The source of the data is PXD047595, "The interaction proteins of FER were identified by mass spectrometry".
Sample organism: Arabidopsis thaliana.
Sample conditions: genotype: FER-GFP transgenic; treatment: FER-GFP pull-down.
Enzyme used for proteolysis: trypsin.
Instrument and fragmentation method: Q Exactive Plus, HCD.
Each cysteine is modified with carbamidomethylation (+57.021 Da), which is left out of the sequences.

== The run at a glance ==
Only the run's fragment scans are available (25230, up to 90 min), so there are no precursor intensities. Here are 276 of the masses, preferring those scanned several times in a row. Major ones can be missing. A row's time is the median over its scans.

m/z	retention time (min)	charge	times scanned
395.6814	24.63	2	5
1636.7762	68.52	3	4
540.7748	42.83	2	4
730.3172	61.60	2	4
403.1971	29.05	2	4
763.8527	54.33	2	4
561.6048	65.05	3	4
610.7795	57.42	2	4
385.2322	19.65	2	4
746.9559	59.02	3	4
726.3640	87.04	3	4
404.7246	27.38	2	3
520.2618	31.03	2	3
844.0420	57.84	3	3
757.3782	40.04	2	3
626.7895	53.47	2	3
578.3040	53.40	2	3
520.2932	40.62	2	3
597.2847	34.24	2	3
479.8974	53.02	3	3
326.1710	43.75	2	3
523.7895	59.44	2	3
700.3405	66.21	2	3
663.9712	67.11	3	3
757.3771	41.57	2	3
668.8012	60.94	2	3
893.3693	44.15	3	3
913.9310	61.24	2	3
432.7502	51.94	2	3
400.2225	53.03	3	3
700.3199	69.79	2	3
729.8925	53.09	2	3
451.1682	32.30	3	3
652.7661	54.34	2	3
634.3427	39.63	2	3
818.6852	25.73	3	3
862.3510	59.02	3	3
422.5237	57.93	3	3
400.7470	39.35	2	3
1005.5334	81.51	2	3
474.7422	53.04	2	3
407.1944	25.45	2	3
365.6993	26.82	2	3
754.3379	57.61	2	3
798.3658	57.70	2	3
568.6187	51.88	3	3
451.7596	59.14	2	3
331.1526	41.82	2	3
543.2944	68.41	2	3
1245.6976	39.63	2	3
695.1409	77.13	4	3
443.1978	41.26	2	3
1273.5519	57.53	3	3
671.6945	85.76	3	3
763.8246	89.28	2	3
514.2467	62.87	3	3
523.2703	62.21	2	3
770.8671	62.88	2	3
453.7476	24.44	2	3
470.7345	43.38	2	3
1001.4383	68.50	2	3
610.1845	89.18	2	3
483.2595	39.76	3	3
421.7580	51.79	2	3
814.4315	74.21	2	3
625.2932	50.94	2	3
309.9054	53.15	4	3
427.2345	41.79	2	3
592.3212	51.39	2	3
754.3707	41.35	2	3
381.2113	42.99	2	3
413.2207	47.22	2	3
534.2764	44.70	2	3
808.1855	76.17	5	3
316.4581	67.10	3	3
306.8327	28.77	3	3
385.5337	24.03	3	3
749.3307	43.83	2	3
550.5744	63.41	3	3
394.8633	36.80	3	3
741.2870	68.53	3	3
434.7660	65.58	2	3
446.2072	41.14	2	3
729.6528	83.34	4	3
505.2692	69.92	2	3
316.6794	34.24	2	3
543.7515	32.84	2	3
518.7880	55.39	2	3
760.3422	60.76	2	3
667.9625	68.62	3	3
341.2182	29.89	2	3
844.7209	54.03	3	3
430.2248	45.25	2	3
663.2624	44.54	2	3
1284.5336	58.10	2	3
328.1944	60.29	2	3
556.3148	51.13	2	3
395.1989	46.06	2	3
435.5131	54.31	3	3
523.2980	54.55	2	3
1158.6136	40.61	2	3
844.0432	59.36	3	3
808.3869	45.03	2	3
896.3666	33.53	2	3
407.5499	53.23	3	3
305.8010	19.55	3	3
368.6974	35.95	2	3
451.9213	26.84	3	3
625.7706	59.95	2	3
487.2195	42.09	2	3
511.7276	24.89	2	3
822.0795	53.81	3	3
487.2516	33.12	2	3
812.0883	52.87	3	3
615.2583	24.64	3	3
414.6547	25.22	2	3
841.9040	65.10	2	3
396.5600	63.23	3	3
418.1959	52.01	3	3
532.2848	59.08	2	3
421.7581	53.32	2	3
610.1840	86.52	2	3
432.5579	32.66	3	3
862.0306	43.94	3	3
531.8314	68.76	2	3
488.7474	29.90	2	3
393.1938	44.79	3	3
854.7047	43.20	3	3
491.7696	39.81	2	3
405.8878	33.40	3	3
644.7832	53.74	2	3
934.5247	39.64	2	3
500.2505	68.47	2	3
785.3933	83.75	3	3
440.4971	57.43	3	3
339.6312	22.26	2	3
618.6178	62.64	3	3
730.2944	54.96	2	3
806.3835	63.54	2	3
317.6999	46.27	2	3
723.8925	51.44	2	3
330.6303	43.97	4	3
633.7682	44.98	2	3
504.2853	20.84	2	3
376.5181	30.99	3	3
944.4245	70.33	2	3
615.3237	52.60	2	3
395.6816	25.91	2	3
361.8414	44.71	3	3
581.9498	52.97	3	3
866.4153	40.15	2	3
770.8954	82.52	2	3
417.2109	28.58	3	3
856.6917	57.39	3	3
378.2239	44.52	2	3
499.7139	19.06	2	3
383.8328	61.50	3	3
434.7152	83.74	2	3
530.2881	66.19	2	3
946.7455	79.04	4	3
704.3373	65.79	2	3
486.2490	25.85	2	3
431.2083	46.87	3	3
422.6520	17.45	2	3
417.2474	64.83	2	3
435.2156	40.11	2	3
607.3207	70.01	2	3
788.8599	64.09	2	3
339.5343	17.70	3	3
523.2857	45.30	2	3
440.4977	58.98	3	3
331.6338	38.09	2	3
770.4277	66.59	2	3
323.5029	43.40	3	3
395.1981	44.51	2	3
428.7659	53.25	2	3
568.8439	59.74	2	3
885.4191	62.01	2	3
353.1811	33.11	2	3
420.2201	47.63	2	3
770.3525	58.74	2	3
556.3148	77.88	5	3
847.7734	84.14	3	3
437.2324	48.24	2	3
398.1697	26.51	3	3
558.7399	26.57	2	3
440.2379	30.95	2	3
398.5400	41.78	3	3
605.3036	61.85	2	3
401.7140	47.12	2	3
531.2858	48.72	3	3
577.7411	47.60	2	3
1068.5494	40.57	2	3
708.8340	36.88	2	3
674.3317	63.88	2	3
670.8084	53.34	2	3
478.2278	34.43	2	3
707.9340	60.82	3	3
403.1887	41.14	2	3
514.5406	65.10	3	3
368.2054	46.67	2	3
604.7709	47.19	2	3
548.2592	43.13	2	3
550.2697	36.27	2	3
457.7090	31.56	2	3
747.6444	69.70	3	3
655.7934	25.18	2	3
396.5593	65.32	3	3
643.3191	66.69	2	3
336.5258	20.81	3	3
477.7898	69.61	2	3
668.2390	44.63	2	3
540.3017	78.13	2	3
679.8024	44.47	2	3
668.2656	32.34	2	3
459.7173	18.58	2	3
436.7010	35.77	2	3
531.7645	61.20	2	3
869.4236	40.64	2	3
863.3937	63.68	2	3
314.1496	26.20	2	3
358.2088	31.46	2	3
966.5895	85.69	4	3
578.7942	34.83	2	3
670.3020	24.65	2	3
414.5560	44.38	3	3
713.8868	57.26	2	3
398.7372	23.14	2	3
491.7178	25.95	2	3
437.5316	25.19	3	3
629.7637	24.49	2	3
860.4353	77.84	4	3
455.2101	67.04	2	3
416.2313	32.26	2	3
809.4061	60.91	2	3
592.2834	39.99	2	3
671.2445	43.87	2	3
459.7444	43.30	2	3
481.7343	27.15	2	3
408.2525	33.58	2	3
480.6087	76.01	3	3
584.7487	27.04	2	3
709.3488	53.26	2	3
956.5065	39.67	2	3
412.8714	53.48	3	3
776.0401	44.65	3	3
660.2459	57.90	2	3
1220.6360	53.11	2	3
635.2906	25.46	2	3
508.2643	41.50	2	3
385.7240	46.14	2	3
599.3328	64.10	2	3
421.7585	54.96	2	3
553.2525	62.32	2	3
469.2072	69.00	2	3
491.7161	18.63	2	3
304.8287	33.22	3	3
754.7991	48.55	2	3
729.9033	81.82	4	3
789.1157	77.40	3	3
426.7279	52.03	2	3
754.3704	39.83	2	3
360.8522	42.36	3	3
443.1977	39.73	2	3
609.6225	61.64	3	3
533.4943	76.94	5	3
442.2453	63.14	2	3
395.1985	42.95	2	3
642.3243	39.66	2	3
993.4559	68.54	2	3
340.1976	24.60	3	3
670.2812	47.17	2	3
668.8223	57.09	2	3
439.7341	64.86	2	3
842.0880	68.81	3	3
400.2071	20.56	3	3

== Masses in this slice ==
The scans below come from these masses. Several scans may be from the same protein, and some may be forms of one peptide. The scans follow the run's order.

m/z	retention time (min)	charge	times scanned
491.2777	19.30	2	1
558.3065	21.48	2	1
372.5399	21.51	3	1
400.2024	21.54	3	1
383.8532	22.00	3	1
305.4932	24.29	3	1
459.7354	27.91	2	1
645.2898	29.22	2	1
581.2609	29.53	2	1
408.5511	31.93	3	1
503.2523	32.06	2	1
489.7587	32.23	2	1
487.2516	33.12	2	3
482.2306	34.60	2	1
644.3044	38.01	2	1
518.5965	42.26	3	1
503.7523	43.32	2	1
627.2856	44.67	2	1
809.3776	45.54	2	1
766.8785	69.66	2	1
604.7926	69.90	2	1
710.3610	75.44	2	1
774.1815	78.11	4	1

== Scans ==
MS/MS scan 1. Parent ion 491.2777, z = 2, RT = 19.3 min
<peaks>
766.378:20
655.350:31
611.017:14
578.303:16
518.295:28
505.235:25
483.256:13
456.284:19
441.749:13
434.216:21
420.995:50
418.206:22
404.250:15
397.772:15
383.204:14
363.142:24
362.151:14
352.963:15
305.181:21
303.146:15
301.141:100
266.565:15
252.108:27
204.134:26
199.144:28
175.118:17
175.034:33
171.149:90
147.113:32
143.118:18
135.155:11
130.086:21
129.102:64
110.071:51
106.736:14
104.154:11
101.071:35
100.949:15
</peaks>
Suggested sequence: VVQHNVTGK
Certainty: high
Protein: Chlorophyll a-b binding protein 4, chloroplastic (LHCA4, P27521)
Peaks accounted for:
101.071 → Q immonium
110.071 → H immonium
129.102 → y1-H2O
130.086 → y1-NH3
147.113 → y1
171.149 → a2
199.144 → b2
204.134 → y2
252.108 → internal HN
305.181 → y3
383.204 → y7-H2O^2
404.250 → y4
441.749 → y8^2
518.295 → y5
578.303 → b5
655.350 → y6
766.378 → y7-NH3

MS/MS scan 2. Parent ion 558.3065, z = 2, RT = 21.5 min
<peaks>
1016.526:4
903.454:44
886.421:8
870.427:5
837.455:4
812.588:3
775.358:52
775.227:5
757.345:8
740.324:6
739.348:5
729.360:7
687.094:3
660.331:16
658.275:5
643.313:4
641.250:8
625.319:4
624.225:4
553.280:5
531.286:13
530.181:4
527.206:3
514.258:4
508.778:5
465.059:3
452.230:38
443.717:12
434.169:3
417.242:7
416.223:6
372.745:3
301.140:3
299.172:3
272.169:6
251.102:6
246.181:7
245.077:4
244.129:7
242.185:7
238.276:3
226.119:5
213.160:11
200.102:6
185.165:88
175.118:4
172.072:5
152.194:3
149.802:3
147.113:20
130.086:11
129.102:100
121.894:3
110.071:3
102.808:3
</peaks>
Suggested sequence: VIKDENGNVK
Certainty: high
Protein: Heat shock 70 kDa protein 7, chloroplastic (HSP70-7, Q9LTX9)
Peaks accounted for:
129.102 → y1-H2O
130.086 → y1-NH3
147.113 → y1
172.072 → internal NG
185.165 → a2
213.160 → b2
242.185 → internal IK
244.129 → internal KD
245.077 → internal DE
246.181 → y2
417.242 → y4
443.717 → y8-NH3^2
452.230 → y8^2
514.258 → y5-NH3
531.286 → y5
660.331 → y6
757.345 → y7-H2O
775.358 → y7
870.427 → b8
886.421 → y8-NH3
903.454 → y8

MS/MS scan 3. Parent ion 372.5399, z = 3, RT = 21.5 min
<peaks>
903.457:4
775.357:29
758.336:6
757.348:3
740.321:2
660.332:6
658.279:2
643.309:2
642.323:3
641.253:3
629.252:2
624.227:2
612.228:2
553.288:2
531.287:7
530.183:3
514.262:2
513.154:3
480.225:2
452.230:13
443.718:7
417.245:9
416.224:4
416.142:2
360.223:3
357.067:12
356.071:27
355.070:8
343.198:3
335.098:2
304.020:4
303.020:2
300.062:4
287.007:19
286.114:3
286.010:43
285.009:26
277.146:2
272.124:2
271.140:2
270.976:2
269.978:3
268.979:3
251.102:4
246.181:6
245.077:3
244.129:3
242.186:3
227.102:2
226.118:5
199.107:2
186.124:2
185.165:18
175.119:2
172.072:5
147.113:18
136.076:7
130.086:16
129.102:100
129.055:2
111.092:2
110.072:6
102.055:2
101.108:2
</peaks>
The same neutral mass as scan 2, in a different charge state and at about the same time. Recurring here: that scan's y1, y2, y4, y5, y6, y7, y8 and y8^2.
Suggested sequence: VIKDENGNVK
Certainty: high
Protein: Heat shock 70 kDa protein 7, chloroplastic (HSP70-7, Q9LTX9)
Peaks accounted for:
101.108 → K immonium
102.055 → E immonium
129.102 → y1-H2O
130.086 → y1-NH3
147.113 → y1
185.165 → a2
246.181 → y2
271.140 → internal GNV
286.114 → internal NGN
343.198 → y3-NH3
360.223 → y3
416.142 → internal DENG
417.245 → y4
443.718 → y8-NH3^2
452.230 → y8^2
514.262 → y5-NH3
531.287 → y5
642.323 → y6-H2O
643.309 → y6-NH3
660.332 → y6
757.348 → y7-H2O
758.336 → y7-NH3
775.357 → y7
903.457 → y8

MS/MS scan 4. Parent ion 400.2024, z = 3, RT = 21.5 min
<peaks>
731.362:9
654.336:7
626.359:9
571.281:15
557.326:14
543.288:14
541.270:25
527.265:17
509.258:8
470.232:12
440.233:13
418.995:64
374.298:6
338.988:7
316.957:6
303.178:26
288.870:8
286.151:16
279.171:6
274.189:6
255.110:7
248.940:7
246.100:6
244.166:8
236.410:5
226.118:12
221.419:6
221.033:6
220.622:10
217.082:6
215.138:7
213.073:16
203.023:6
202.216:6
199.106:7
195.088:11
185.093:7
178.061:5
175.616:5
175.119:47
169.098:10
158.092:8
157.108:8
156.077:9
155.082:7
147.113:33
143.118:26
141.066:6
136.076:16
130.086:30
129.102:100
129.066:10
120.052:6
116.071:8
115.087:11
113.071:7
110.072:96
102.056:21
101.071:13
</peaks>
Suggested sequence: GIRDETSHQR
Certainty: high
Protein: Probable inactive receptor kinase At5g10020 (At5g10020, Q0WR59)
Peaks accounted for:
101.071 → Q immonium
102.056 → E immonium
110.072 → H immonium
143.118 → a2
157.108 → y1-H2O
158.092 → y1-NH3
175.119 → y1
220.622 → y3^2
286.151 → b5^2
303.178 → y2
440.233 → y3
509.258 → y4-H2O
527.265 → y4
543.288 → a5
571.281 → b5

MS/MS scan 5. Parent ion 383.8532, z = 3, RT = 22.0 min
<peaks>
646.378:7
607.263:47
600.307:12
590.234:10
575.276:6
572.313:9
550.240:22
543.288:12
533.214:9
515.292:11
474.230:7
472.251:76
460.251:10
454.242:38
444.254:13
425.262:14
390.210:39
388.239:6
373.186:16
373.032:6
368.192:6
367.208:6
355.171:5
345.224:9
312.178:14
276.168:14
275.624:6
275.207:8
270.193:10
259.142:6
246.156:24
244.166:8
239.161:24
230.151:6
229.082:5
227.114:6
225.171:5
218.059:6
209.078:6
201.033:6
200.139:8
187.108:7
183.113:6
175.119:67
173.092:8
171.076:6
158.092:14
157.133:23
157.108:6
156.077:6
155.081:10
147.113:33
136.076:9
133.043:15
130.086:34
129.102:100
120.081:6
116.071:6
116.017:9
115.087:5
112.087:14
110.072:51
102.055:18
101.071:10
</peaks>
Suggested sequence: RLDSAGCNTR
Certainty: high
Protein: Aspartyl protease family protein 2 (APF2, Q9LNJ3)
Peaks accounted for:
112.087 → R-NH3 immonium
133.043 → C(cam) immonium
157.108 → y1-H2O
158.092 → y1-NH3
175.119 → y1
218.059 → internal GC
259.142 → y2-NH3
270.193 → b2
275.624 → y4^2
276.168 → y2
367.208 → b3-H2O
368.192 → b3-NH3
373.186 → y3-NH3
390.210 → y3
444.254 → a4
454.242 → b4-H2O
472.251 → b4
515.292 → a5
533.214 → y4-NH3
543.288 → b5
550.240 → y4
572.313 → a6
575.276 → parent^2
590.234 → y5-NH3
600.307 → b6
607.263 → y5

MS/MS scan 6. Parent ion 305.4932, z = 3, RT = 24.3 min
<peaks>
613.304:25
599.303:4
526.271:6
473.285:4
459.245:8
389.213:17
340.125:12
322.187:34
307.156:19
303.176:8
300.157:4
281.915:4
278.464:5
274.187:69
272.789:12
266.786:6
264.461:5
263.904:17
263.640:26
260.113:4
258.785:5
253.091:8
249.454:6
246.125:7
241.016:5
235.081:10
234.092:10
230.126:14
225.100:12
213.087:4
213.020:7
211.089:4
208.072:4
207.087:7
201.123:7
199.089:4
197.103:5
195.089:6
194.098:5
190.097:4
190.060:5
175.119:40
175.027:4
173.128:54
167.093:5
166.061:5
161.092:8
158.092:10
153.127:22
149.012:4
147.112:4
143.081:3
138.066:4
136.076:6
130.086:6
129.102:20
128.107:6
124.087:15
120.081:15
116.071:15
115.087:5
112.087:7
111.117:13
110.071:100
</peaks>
Suggested sequence: TSISHDVR
Certainty: high
Protein: Nitrate reductase [NADH] 1 (NIA1, P11832) (or a close relative)
Peaks accounted for:
110.071 → H immonium
112.087 → R-NH3 immonium
158.092 → y1-NH3
161.092 → a2
173.128 → internal SI-CO
175.119 → y1
197.103 → internal SH-CO
201.123 → internal SI
207.087 → internal SH-H2O
225.100 → internal SH
253.091 → internal HD
274.187 → y2
307.156 → y5^2
340.125 → internal SHD
389.213 → y3
613.304 → y5

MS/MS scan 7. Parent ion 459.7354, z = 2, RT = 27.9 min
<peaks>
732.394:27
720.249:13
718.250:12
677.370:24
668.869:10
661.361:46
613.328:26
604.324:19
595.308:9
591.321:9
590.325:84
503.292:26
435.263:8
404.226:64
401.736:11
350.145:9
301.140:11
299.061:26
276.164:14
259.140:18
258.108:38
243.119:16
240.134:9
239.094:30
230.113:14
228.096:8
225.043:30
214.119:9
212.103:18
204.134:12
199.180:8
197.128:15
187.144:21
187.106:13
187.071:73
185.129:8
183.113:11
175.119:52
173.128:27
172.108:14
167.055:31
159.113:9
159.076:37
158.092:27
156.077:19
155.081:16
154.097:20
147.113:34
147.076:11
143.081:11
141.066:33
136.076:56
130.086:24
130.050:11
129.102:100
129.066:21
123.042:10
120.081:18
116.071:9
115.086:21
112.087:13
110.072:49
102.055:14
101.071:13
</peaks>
Suggested sequence: ADAASVGATR
Certainty: high
Protein: Cell division protein FtsZ homolog 2-1, chloroplastic (FTSZ2-1, O82533)
Peaks accounted for:
112.087 → R-NH3 immonium
158.092 → y1-NH3
159.076 → a2
175.119 → y1
187.071 → b2
230.113 → a3
258.108 → b3
259.140 → y2-NH3
276.164 → y2
404.226 → y4
503.292 → y5
590.325 → y6
661.361 → y7
732.394 → y8

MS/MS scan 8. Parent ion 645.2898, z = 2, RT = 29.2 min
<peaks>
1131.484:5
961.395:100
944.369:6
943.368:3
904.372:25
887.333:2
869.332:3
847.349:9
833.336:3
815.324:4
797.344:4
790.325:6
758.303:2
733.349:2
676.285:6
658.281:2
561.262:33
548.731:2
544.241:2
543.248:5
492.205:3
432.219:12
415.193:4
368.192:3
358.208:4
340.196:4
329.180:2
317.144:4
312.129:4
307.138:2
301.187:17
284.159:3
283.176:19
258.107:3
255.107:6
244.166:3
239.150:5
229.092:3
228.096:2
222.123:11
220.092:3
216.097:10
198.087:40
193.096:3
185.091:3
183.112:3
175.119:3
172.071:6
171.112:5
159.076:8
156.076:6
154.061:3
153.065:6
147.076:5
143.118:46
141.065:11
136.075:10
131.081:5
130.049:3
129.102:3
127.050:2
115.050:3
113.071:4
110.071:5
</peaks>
Suggested sequence: GTGIGGGNDEREQ
Certainty: high
Protein: ATP-dependent zinc metalloprotease FTSH 2, chloroplastic (FTSH2, O80860) (or a close relative)
Peaks accounted for:
115.050 → internal GG
130.049 → y1-NH3
131.081 → a2
141.065 → b2-H2O
143.118 → internal GI-CO
147.076 → y1
159.076 → b2
171.112 → internal GI
172.071 → internal GN
198.087 → b3-H2O
216.097 → b3
229.092 → internal GGN
258.107 → y2-H2O
301.187 → a4
329.180 → b4
368.192 → b5-H2O
415.193 → y3-NH3
432.219 → y3
543.248 → y4-H2O
544.241 → y4-NH3
561.262 → y4
658.281 → y5-H2O
676.285 → y5
790.325 → y6
847.349 → y7
887.333 → y8-NH3
904.372 → y8
943.368 → y9-H2O
944.369 → y9-NH3
961.395 → y9
1131.484 → y11

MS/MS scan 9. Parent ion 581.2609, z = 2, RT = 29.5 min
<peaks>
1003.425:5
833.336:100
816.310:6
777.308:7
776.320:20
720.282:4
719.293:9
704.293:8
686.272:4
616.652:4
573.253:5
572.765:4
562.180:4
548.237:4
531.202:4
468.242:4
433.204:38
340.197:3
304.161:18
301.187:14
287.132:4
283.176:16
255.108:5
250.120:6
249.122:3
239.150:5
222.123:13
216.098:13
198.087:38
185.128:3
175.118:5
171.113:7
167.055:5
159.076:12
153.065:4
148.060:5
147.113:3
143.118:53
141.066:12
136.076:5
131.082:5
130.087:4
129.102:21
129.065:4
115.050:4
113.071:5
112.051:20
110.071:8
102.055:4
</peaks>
Relative to scan 8, the neutral mass is about 128.06 Da lighter. Shared peaks include scan 8's b2 and b3. Shifted by that mass: that scan's y3 to 304.161 (y2 here), y4 to 433.204 (y3 here), y5 to 548.237 (y4 here), y7 to 719.293 (y6 here), y8 to 776.320 (y7 here).
Suggested sequence: GTGIGGGNDERE
Certainty: high
Protein: ATP-dependent zinc metalloprotease FTSH 2, chloroplastic (FTSH2, O80860) (or a close relative)
Peaks accounted for:
102.055 → E immonium
115.050 → internal GG
131.082 → a2
141.066 → b2-H2O
143.118 → internal GI-CO
148.060 → y1
159.076 → b2
171.113 → internal GI
198.087 → b3-H2O
216.098 → b3
287.132 → y2-NH3
304.161 → y2
433.204 → y3
531.202 → y4-NH3
548.237 → y4
719.293 → y6
776.320 → y7
816.310 → y8-NH3
833.336 → y8

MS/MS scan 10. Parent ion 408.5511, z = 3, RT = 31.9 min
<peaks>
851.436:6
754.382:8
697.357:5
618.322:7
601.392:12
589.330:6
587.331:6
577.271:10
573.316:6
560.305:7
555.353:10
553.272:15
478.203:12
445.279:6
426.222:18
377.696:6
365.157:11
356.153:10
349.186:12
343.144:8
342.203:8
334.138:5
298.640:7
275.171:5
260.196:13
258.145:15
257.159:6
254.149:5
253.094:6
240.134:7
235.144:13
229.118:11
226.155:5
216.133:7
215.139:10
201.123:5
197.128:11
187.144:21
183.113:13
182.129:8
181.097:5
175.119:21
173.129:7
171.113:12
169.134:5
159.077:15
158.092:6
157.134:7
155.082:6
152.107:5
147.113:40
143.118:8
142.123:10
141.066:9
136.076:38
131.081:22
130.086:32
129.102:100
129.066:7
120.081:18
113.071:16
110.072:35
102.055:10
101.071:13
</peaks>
Suggested sequence: GTLTPGHDAVQK
Certainty: high
Protein: ATP-dependent zinc metalloprotease FTSH 2, chloroplastic (FTSH2, O80860) (or a close relative)
Peaks accounted for:
101.071 → Q immonium
110.072 → H immonium
129.102 → y1-H2O
130.086 → y1-NH3
131.081 → a2
141.066 → b2-H2O
147.113 → y1
159.077 → b2
254.149 → b3-H2O
257.159 → y2-H2O
258.145 → y2-NH3
275.171 → y2
349.186 → y6^2
377.696 → y7^2
426.222 → y8^2
445.279 → y4
478.203 → internal PGHDA
560.305 → y5
577.271 → internal PGHDAV
697.357 → y6
754.382 → y7
851.436 → y8

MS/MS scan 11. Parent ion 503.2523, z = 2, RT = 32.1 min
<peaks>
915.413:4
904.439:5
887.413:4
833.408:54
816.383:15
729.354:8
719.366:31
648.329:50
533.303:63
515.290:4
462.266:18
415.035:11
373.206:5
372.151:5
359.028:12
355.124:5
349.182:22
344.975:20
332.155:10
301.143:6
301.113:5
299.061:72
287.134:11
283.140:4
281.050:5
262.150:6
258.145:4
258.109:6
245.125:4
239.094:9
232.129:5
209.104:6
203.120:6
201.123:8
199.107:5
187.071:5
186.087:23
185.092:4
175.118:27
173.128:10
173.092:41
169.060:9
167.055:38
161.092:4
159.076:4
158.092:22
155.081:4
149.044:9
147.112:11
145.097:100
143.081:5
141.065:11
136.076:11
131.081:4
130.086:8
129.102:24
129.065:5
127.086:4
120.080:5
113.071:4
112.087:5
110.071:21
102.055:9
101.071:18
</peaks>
Suggested sequence: TANADALSSR
Certainty: high
Protein: 5-methyltetrahydropteroyltriglutamate--homocysteine methyltransferase 2 (MS2, Q9SRV5)
Peaks accounted for:
112.087 → R-NH3 immonium
145.097 → a2
155.081 → b2-H2O
158.092 → y1-NH3
159.076 → internal AD-CO
173.092 → b2
173.128 → internal LS-CO
175.118 → y1
186.087 → internal AN
187.071 → internal AD
201.123 → internal LS
245.125 → y2-NH3
258.109 → internal ADA
262.150 → y2
287.134 → b3
301.113 → internal NAD
332.155 → y3-NH3
349.182 → y3
372.151 → internal ANAD
462.266 → y4
515.290 → y5-H2O
533.303 → y5
648.329 → y6
719.366 → y7
816.383 → y8-NH3
833.408 → y8
887.413 → y9-NH3
904.439 → y9

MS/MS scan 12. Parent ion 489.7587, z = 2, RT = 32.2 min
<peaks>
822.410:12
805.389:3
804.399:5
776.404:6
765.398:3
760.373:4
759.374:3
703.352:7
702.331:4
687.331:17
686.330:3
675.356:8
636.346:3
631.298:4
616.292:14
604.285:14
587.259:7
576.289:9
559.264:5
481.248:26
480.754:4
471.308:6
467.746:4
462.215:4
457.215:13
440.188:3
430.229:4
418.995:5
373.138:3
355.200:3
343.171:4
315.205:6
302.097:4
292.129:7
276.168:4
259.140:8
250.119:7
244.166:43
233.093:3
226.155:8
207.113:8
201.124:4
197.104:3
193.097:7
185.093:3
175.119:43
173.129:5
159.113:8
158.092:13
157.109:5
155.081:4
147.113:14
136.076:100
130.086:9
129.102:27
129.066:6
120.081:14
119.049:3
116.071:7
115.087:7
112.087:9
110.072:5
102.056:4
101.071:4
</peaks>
Suggested sequence: RGENFVTR
Certainty: high
Protein: GDP-mannose 4,6 dehydratase 2 (MUR1, P93031) (or a close relative)
Peaks accounted for:
102.056 → E immonium
112.087 → R-NH3 immonium
120.081 → F immonium
157.109 → y1-H2O
158.092 → y1-NH3
175.119 → y1
197.104 → b2-NH3
259.140 → y2-NH3
276.168 → y2
343.171 → b3
440.188 → b4-NH3
457.215 → b4
480.754 → parent-H2O^2
481.248 → parent-NH3^2
576.289 → a5
587.259 → b5-NH3
604.285 → b5
636.346 → y5
675.356 → a6
686.330 → b6-NH3
703.352 → b6
776.404 → a7
804.399 → b7
805.389 → y7-NH3
822.410 → y7

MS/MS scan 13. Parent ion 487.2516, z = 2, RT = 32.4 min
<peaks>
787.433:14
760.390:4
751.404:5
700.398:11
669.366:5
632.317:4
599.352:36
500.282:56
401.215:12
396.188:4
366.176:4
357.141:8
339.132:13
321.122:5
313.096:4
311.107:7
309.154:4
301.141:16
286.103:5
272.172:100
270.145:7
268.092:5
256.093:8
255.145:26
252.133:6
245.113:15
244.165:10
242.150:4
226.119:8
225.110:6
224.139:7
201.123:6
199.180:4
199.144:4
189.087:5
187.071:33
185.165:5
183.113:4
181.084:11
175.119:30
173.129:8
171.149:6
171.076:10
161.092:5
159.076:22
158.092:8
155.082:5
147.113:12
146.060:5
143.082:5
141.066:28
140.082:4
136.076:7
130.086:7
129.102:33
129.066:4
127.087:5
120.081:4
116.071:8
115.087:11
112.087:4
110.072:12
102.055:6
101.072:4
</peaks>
Suggested sequence: ADSTVVEPR
Certainty: high
Protein: GDP-mannose 4,6 dehydratase 2 (MUR1, P93031)
Peaks accounted for:
102.055 → E immonium
112.087 → R-NH3 immonium
158.092 → y1-NH3
159.076 → a2
161.092 → internal ST-CO
171.076 → internal ST-H2O
171.149 → internal VV-CO
173.129 → internal TV-CO
175.119 → y1
183.113 → internal TV-H2O
187.071 → b2
189.087 → internal ST
199.144 → internal VV
201.123 → internal TV
255.145 → y2-NH3
256.093 → b3-H2O
272.172 → y2
357.141 → b4-H2O
401.215 → y3
500.282 → y4
599.352 → y5
700.398 → y6
787.433 → y7

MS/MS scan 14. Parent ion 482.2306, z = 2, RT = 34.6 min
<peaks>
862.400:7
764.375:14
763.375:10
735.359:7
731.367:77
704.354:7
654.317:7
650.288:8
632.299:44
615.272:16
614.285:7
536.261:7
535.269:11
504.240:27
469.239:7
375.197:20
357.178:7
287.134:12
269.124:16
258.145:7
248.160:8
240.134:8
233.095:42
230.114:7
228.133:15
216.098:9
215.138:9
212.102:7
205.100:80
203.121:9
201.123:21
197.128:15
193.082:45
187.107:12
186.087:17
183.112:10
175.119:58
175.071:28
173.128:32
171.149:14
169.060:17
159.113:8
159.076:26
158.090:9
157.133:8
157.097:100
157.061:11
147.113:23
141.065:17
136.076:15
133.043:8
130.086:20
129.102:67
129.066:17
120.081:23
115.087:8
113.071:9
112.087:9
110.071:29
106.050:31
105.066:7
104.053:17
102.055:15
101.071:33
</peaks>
Suggested sequence: TMVQEAER
Certainty: high
Protein: Heat shock 70 kDa protein 7, chloroplastic (HSP70-7, Q9LTX9)
Peaks accounted for:
101.071 → Q immonium
102.055 → E immonium
104.053 → M immonium
112.087 → R-NH3 immonium
158.090 → y1-NH3
175.119 → y1
205.100 → a2
233.095 → b2
287.134 → y2-NH3
357.178 → y6-H2O^2
375.197 → y3
504.240 → y4
614.285 → y5-H2O
615.272 → y5-NH3
632.299 → y5
731.367 → y6
862.400 → y7

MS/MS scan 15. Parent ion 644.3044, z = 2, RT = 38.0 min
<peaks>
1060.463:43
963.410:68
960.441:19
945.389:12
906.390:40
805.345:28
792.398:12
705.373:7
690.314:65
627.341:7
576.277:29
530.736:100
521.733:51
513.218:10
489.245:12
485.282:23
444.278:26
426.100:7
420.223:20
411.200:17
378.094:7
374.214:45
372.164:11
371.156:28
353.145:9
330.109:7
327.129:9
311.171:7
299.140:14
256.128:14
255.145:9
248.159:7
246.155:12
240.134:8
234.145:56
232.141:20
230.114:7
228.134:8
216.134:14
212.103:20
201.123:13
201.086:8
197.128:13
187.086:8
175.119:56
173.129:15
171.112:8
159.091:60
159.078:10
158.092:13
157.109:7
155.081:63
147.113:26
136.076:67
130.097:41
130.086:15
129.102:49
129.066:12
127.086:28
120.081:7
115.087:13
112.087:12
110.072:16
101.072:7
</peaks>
Suggested sequence: GGLPGTDNSDQAR
Certainty: fairly high
Protein: 16 kDa subunit of oxygen evolving system of photosystem II (At4g21280, A0A178UY46)
Peaks accounted for:
101.072 → Q immonium
112.087 → R-NH3 immonium
157.109 → y1-H2O
158.092 → y1-NH3
175.119 → y1
228.134 → b3
246.155 → y2
256.128 → internal PGT
371.156 → internal PGTD
374.214 → y3
489.245 → y4
521.733 → y10-H2O^2
530.736 → y10^2
576.277 → y5
690.314 → y6
805.345 → y7
906.390 → y8
963.410 → y9
1060.463 → y10

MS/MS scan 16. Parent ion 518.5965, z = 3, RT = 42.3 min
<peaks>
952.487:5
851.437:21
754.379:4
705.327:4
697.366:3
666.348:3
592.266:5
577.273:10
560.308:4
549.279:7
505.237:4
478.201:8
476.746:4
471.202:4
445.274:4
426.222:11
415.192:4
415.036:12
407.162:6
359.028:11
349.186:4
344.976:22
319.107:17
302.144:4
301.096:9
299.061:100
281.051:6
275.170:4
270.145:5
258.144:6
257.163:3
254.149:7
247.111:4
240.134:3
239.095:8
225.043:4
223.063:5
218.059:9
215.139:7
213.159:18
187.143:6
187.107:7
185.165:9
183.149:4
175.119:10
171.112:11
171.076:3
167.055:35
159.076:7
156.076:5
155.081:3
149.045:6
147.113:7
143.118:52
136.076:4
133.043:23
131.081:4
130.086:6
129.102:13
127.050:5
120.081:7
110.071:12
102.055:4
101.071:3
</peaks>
Compared with scan 10, the neutral mass is about 330.14 Da heavier. The peaks in common include scan 10's y2, y4, y5, y6, y6^2, y7, y8 and y8^2.
Suggested sequence: AVCGTLTPGHDAVQK
Certainty: high
Protein: ATP-dependent zinc metalloprotease FTSH 2, chloroplastic (FTSH2, O80860)
Peaks accounted for:
101.071 → Q immonium
110.071 → H immonium
129.102 → y1-H2O
130.086 → y1-NH3
133.043 → C(cam) immonium
143.118 → a2
147.113 → y1
171.112 → b2
257.163 → y2-H2O
258.144 → y2-NH3
275.170 → y2
301.096 → internal CGT-H2O
319.107 → internal CGT
349.186 → y6^2
426.222 → y8^2
445.274 → y4
471.202 → b5-H2O
476.746 → y9^2
478.201 → internal PGHDA
560.308 → y5
577.273 → internal PGHDAV
697.366 → y6
754.379 → y7
851.437 → y8
952.487 → y9

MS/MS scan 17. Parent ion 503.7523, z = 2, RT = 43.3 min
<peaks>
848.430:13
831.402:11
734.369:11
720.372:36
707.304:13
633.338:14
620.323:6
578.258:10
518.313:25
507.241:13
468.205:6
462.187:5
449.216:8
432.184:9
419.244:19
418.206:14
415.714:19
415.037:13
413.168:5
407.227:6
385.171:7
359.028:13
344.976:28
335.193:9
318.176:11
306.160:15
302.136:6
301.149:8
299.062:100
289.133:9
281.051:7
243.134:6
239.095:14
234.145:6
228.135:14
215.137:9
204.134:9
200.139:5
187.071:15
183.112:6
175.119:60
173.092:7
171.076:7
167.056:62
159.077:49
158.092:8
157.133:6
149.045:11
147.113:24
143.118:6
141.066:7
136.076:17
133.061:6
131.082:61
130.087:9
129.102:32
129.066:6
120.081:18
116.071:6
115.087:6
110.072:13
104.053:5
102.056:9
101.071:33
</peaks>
Suggested sequence: SAQSDVIMR
Certainty: high
Protein: ATP-dependent zinc metalloprotease FTSH 2, chloroplastic (FTSH2, O80860)
Peaks accounted for:
101.071 → Q immonium
104.053 → M immonium
131.082 → a2
141.066 → b2-H2O
158.092 → y1-NH3
159.077 → b2
175.119 → y1
289.133 → y2-NH3
302.136 → internal SDV
306.160 → y2
415.714 → y7-H2O^2
419.244 → y3
518.313 → y4
633.338 → y5
720.372 → y6
831.402 → y7-NH3
848.430 → y7

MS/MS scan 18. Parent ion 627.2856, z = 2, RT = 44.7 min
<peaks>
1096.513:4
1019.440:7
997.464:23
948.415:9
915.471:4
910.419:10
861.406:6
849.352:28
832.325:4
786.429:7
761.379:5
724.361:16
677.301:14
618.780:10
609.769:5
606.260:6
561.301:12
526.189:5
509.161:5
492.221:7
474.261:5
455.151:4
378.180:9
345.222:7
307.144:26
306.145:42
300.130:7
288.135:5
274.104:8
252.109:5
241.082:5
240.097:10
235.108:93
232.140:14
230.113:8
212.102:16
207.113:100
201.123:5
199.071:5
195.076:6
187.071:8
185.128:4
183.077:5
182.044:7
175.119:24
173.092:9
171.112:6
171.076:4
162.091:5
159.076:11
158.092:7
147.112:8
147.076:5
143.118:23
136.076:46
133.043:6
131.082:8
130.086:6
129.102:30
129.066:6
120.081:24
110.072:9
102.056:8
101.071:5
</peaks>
Suggested sequence: SFAVGDANNACK
Certainty: high
Protein: Protein DUF642 L-GALACTONO-1,4-LACTONE-RESPONSIVE GENE 2 (DGR2, Q94F20)
Peaks accounted for:
120.081 → F immonium
129.102 → y1-H2O
130.086 → y1-NH3
133.043 → C(cam) immonium
143.118 → internal AV-CO
147.112 → y1
159.076 → internal DA-CO
171.112 → internal AV
187.071 → internal DA
207.113 → a2
235.108 → b2
288.135 → b3-H2O
300.130 → internal ANN
306.145 → b3
307.144 → y2
378.180 → y3
492.221 → y4
606.260 → y5
677.301 → y6
832.325 → y8-NH3
849.352 → y8
948.415 → y9
1019.440 → y10

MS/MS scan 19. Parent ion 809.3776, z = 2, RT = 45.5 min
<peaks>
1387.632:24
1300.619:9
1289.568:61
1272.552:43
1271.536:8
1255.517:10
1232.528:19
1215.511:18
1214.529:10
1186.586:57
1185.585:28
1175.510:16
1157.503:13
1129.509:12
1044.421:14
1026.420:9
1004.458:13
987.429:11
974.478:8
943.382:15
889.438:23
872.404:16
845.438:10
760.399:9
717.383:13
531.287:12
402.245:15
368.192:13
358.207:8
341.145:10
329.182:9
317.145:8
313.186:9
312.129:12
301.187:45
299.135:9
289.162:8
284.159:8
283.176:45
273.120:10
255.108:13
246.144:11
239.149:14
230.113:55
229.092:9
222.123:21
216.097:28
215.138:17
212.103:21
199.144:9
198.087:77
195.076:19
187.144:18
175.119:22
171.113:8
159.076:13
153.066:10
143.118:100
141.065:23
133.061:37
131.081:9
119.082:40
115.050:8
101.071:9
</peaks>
Compared with scan 8, this peptide measures about 328.18 Da heavier. The peaks in common include that scan's b2, b3 and b4. Moved by the same mass: scan 8's y3 to 760.399 (y6 here), y4 to 889.438 (y7 here), y5 to 1004.458 (y8 here), y7 to 1175.510 (y10 here), y8 to 1232.528 (y11 here).
Suggested sequence: GTGIGGGNDEREQTLN
Certainty: high
Protein: ATP-dependent zinc metalloprotease FTSH 2, chloroplastic (FTSH2, O80860) (or a close relative)
Peaks accounted for:
101.071 → Q immonium
115.050 → y1-H2O
131.081 → a2
133.061 → y1
141.065 → b2-H2O
159.076 → b2
198.087 → b3-H2O
216.097 → b3
229.092 → internal GGN
246.144 → y2
301.187 → a4
329.182 → b4
368.192 → b5-H2O
760.399 → y6
872.404 → y7-NH3
889.438 → y7
987.429 → y8-NH3
1004.458 → y8
1157.503 → y10-H2O
1175.510 → y10
1214.529 → y11-H2O
1215.511 → y11-NH3
1232.528 → y11
1271.536 → b13
1272.552 → y12-NH3
1289.568 → y12

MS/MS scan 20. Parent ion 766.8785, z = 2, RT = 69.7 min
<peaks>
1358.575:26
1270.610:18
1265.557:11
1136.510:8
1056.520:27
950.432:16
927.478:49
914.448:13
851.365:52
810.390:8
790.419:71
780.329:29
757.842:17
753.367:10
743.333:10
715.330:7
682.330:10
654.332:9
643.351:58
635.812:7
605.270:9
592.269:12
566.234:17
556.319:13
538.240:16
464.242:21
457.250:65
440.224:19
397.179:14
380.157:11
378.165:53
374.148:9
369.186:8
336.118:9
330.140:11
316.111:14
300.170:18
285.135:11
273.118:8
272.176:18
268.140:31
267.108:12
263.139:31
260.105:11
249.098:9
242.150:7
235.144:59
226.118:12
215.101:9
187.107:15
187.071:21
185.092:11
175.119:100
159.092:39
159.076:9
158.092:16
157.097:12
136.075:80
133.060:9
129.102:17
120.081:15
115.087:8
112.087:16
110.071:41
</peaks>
Suggested sequence: YVDVEHFSVPQGR
Certainty: high
Protein: Protein DUF642 L-GALACTONO-1,4-LACTONE-RESPONSIVE GENE 2 (DGR2, Q94F20) (or a close relative)
Peaks accounted for:
110.071 → H immonium
112.087 → R-NH3 immonium
120.081 → F immonium
136.075 → Y immonium
158.092 → y1-NH3
175.119 → y1
187.107 → internal SV
215.101 → internal VD
226.118 → internal PQ
235.144 → a2
249.098 → internal EH-H2O
263.139 → b2
267.108 → internal EH
285.135 → internal HF
378.165 → b3
440.224 → y4-NH3
457.250 → y4
464.242 → y8^2
556.319 → y5
635.812 → y11^2
643.351 → y6
743.333 → b6
790.419 → y7
927.478 → y8
1056.520 → y9
1270.610 → y11

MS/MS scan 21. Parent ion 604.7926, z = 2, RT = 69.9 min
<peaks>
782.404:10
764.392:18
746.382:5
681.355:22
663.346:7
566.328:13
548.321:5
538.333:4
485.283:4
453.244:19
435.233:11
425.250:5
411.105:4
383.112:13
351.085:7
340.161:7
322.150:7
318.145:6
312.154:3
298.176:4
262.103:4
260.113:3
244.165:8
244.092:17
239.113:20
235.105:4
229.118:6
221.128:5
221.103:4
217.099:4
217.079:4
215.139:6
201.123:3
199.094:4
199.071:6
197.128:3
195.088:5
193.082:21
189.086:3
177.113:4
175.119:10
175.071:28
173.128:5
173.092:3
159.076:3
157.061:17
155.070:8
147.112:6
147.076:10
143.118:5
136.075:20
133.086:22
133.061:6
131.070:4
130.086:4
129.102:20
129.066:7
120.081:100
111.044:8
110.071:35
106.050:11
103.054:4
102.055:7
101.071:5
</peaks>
Suggested sequence: HTTIIDTFSSS
Certainty: high
Protein: Chlorophyll a-b binding protein CP29.1, chloroplastic (LHCB4.1, Q07473) (or a close relative)
Peaks accounted for:
106.050 → y1
110.071 → H immonium
120.081 → F immonium
175.071 → y2-H2O
193.082 → y2
197.128 → internal TI-H2O
201.123 → internal ID-CO
215.139 → internal TI
217.099 → internal FS-H2O
221.103 → b2-H2O
229.118 → internal ID
235.105 → internal FS
239.113 → b2
262.103 → y3-H2O
322.150 → b3-H2O
340.161 → b3
425.250 → a4
435.233 → b4-H2O
453.244 → b4
538.333 → a5
548.321 → b5-H2O
566.328 → b5
663.346 → b6-H2O
681.355 → b6
764.392 → b7-H2O
782.404 → b7

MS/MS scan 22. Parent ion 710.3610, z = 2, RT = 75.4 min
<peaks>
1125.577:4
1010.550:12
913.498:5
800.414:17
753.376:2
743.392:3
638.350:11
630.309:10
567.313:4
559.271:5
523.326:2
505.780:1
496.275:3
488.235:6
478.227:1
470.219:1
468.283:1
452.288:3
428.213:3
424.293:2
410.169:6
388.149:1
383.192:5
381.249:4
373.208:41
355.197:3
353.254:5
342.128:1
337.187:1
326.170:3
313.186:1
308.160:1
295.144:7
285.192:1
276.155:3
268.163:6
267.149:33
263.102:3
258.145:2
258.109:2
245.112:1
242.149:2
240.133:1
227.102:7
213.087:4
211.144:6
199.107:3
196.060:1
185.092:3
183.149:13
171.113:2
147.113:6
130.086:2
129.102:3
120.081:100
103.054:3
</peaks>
Suggested sequence: FFDPLGLAADPEK
Certainty: high
Protein: Chlorophyll a-b binding protein CP29.1, chloroplastic (LHCB4.1, Q07473)
Peaks accounted for:
120.081 → F immonium
129.102 → y1-H2O
130.086 → y1-NH3
147.113 → y1
171.113 → internal LG
183.149 → internal PL-CO
185.092 → internal DP-CO
199.107 → internal PE-CO
211.144 → internal PL
213.087 → internal DP
227.102 → internal PE
242.149 → internal GLA
258.109 → internal AAD
258.145 → y2-H2O
263.102 → internal FD
267.149 → a2
268.163 → internal PLG
276.155 → y2
295.144 → b2
313.186 → internal GLAA
326.170 → internal DPL
342.128 → internal DPE
355.197 → y3-H2O
373.208 → y3
381.249 → internal PLGL
383.192 → internal DPLG
410.169 → b3
452.288 → internal PLGLA
470.219 → y4-H2O
488.235 → y4
505.780 → y10^2
523.326 → internal PLGLAA
559.271 → y5
630.309 → y6
743.392 → y7
800.414 → y8
913.498 → y9
1010.550 → y10
1125.577 → y11

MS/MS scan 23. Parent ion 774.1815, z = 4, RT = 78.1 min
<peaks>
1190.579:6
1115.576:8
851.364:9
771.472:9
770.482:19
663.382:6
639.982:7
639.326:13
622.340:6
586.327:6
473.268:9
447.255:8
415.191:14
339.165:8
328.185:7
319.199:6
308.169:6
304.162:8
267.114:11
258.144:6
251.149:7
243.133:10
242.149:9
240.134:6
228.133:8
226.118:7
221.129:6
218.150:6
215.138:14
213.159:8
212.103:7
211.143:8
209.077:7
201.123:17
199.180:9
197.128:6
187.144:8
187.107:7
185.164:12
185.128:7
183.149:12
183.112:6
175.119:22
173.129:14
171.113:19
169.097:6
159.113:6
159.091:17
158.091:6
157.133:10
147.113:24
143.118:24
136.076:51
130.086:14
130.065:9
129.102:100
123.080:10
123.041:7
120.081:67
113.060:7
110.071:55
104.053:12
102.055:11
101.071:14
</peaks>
Suggested sequence: no peptide assigned

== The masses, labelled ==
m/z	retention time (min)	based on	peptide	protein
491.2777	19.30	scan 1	VVQHNVTGK	LHCA4
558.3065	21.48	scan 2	VIKDENGNVK	HSP70-7
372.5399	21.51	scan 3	VIKDENGNVK	HSP70-7
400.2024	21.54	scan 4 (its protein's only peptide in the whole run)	GIRDETSHQR	At5g10020 (rests on one peptide)
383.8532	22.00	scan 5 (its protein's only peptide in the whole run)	RLDSAGCNTR	APF2 (rests on one peptide)
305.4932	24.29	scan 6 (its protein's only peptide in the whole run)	TSISHDVR	NIA1 (or a close relative) (rests on one peptide)
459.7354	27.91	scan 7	ADAASVGATR	FTSZ2-1
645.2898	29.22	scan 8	GTGIGGGNDEREQ	FTSH2 (or a close relative)
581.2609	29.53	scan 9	GTGIGGGNDERE	FTSH2 (or a close relative)
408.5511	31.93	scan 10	GTLTPGHDAVQK	FTSH2 (or a close relative)
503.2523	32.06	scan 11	TANADALSSR	MS2
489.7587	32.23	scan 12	RGENFVTR	MUR1 (or a close relative)
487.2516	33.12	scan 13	ADSTVVEPR	MUR1
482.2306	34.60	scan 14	TMVQEAER	HSP70-7
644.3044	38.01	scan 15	GGLPGTDNSDQAR	16 kDa subunit of oxygen evolving system of photosystem II (A0A178UY46)
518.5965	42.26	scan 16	AVCGTLTPGHDAVQK	FTSH2
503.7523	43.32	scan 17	SAQSDVIMR	FTSH2
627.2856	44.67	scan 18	SFAVGDANNACK	DGR2
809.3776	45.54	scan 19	GTGIGGGNDEREQTLN	FTSH2 (or a close relative)
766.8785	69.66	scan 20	YVDVEHFSVPQGR	DGR2 (or a close relative)
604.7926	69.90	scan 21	HTTIIDTFSSS	LHCB4.1 (or a close relative)
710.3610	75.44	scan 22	FFDPLGLAADPEK	LHCB4.1
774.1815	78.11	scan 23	unlabelled	-

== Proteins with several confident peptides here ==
- Scans 2, 3 and 14: 2 peptides of Heat shock 70 kDa protein 7, chloroplastic (HSP70-7, Q9LTX9). These scans cover residues 167-176 and 585-592 of its 718 residues.
- Scans 8, 9, 10, 16, 17 and 19: 6 peptides of ATP-dependent zinc metalloprotease FTSH 2, chloroplastic (FTSH2, O80860). These scans cover residues 336-351, 493-507 and 595-603 of its 695 residues. 4 of the peptides could also come from a close relative.
- Scans 12 and 13: 2 peptides of GDP-mannose 4,6 dehydratase 2 (MUR1, P93031). These scans cover residues 20-28 and 220-227 of its 373 residues. 1 of the peptides could also come from a close relative.
- Scans 18 and 20: 2 peptides of Protein DUF642 L-GALACTONO-1,4-LACTONE-RESPONSIVE GENE 2 (DGR2, Q94F20). These scans cover residues 243-255 and 283-294 of its 369 residues. 1 of the peptides could also come from a close relative.
- Scans 21 and 22: 2 peptides of Chlorophyll a-b binding protein CP29.1, chloroplastic (LHCB4.1, Q07473). These scans cover residues 222-234 and 280-290 of its 290 residues. 1 of the peptides could also come from a close relative.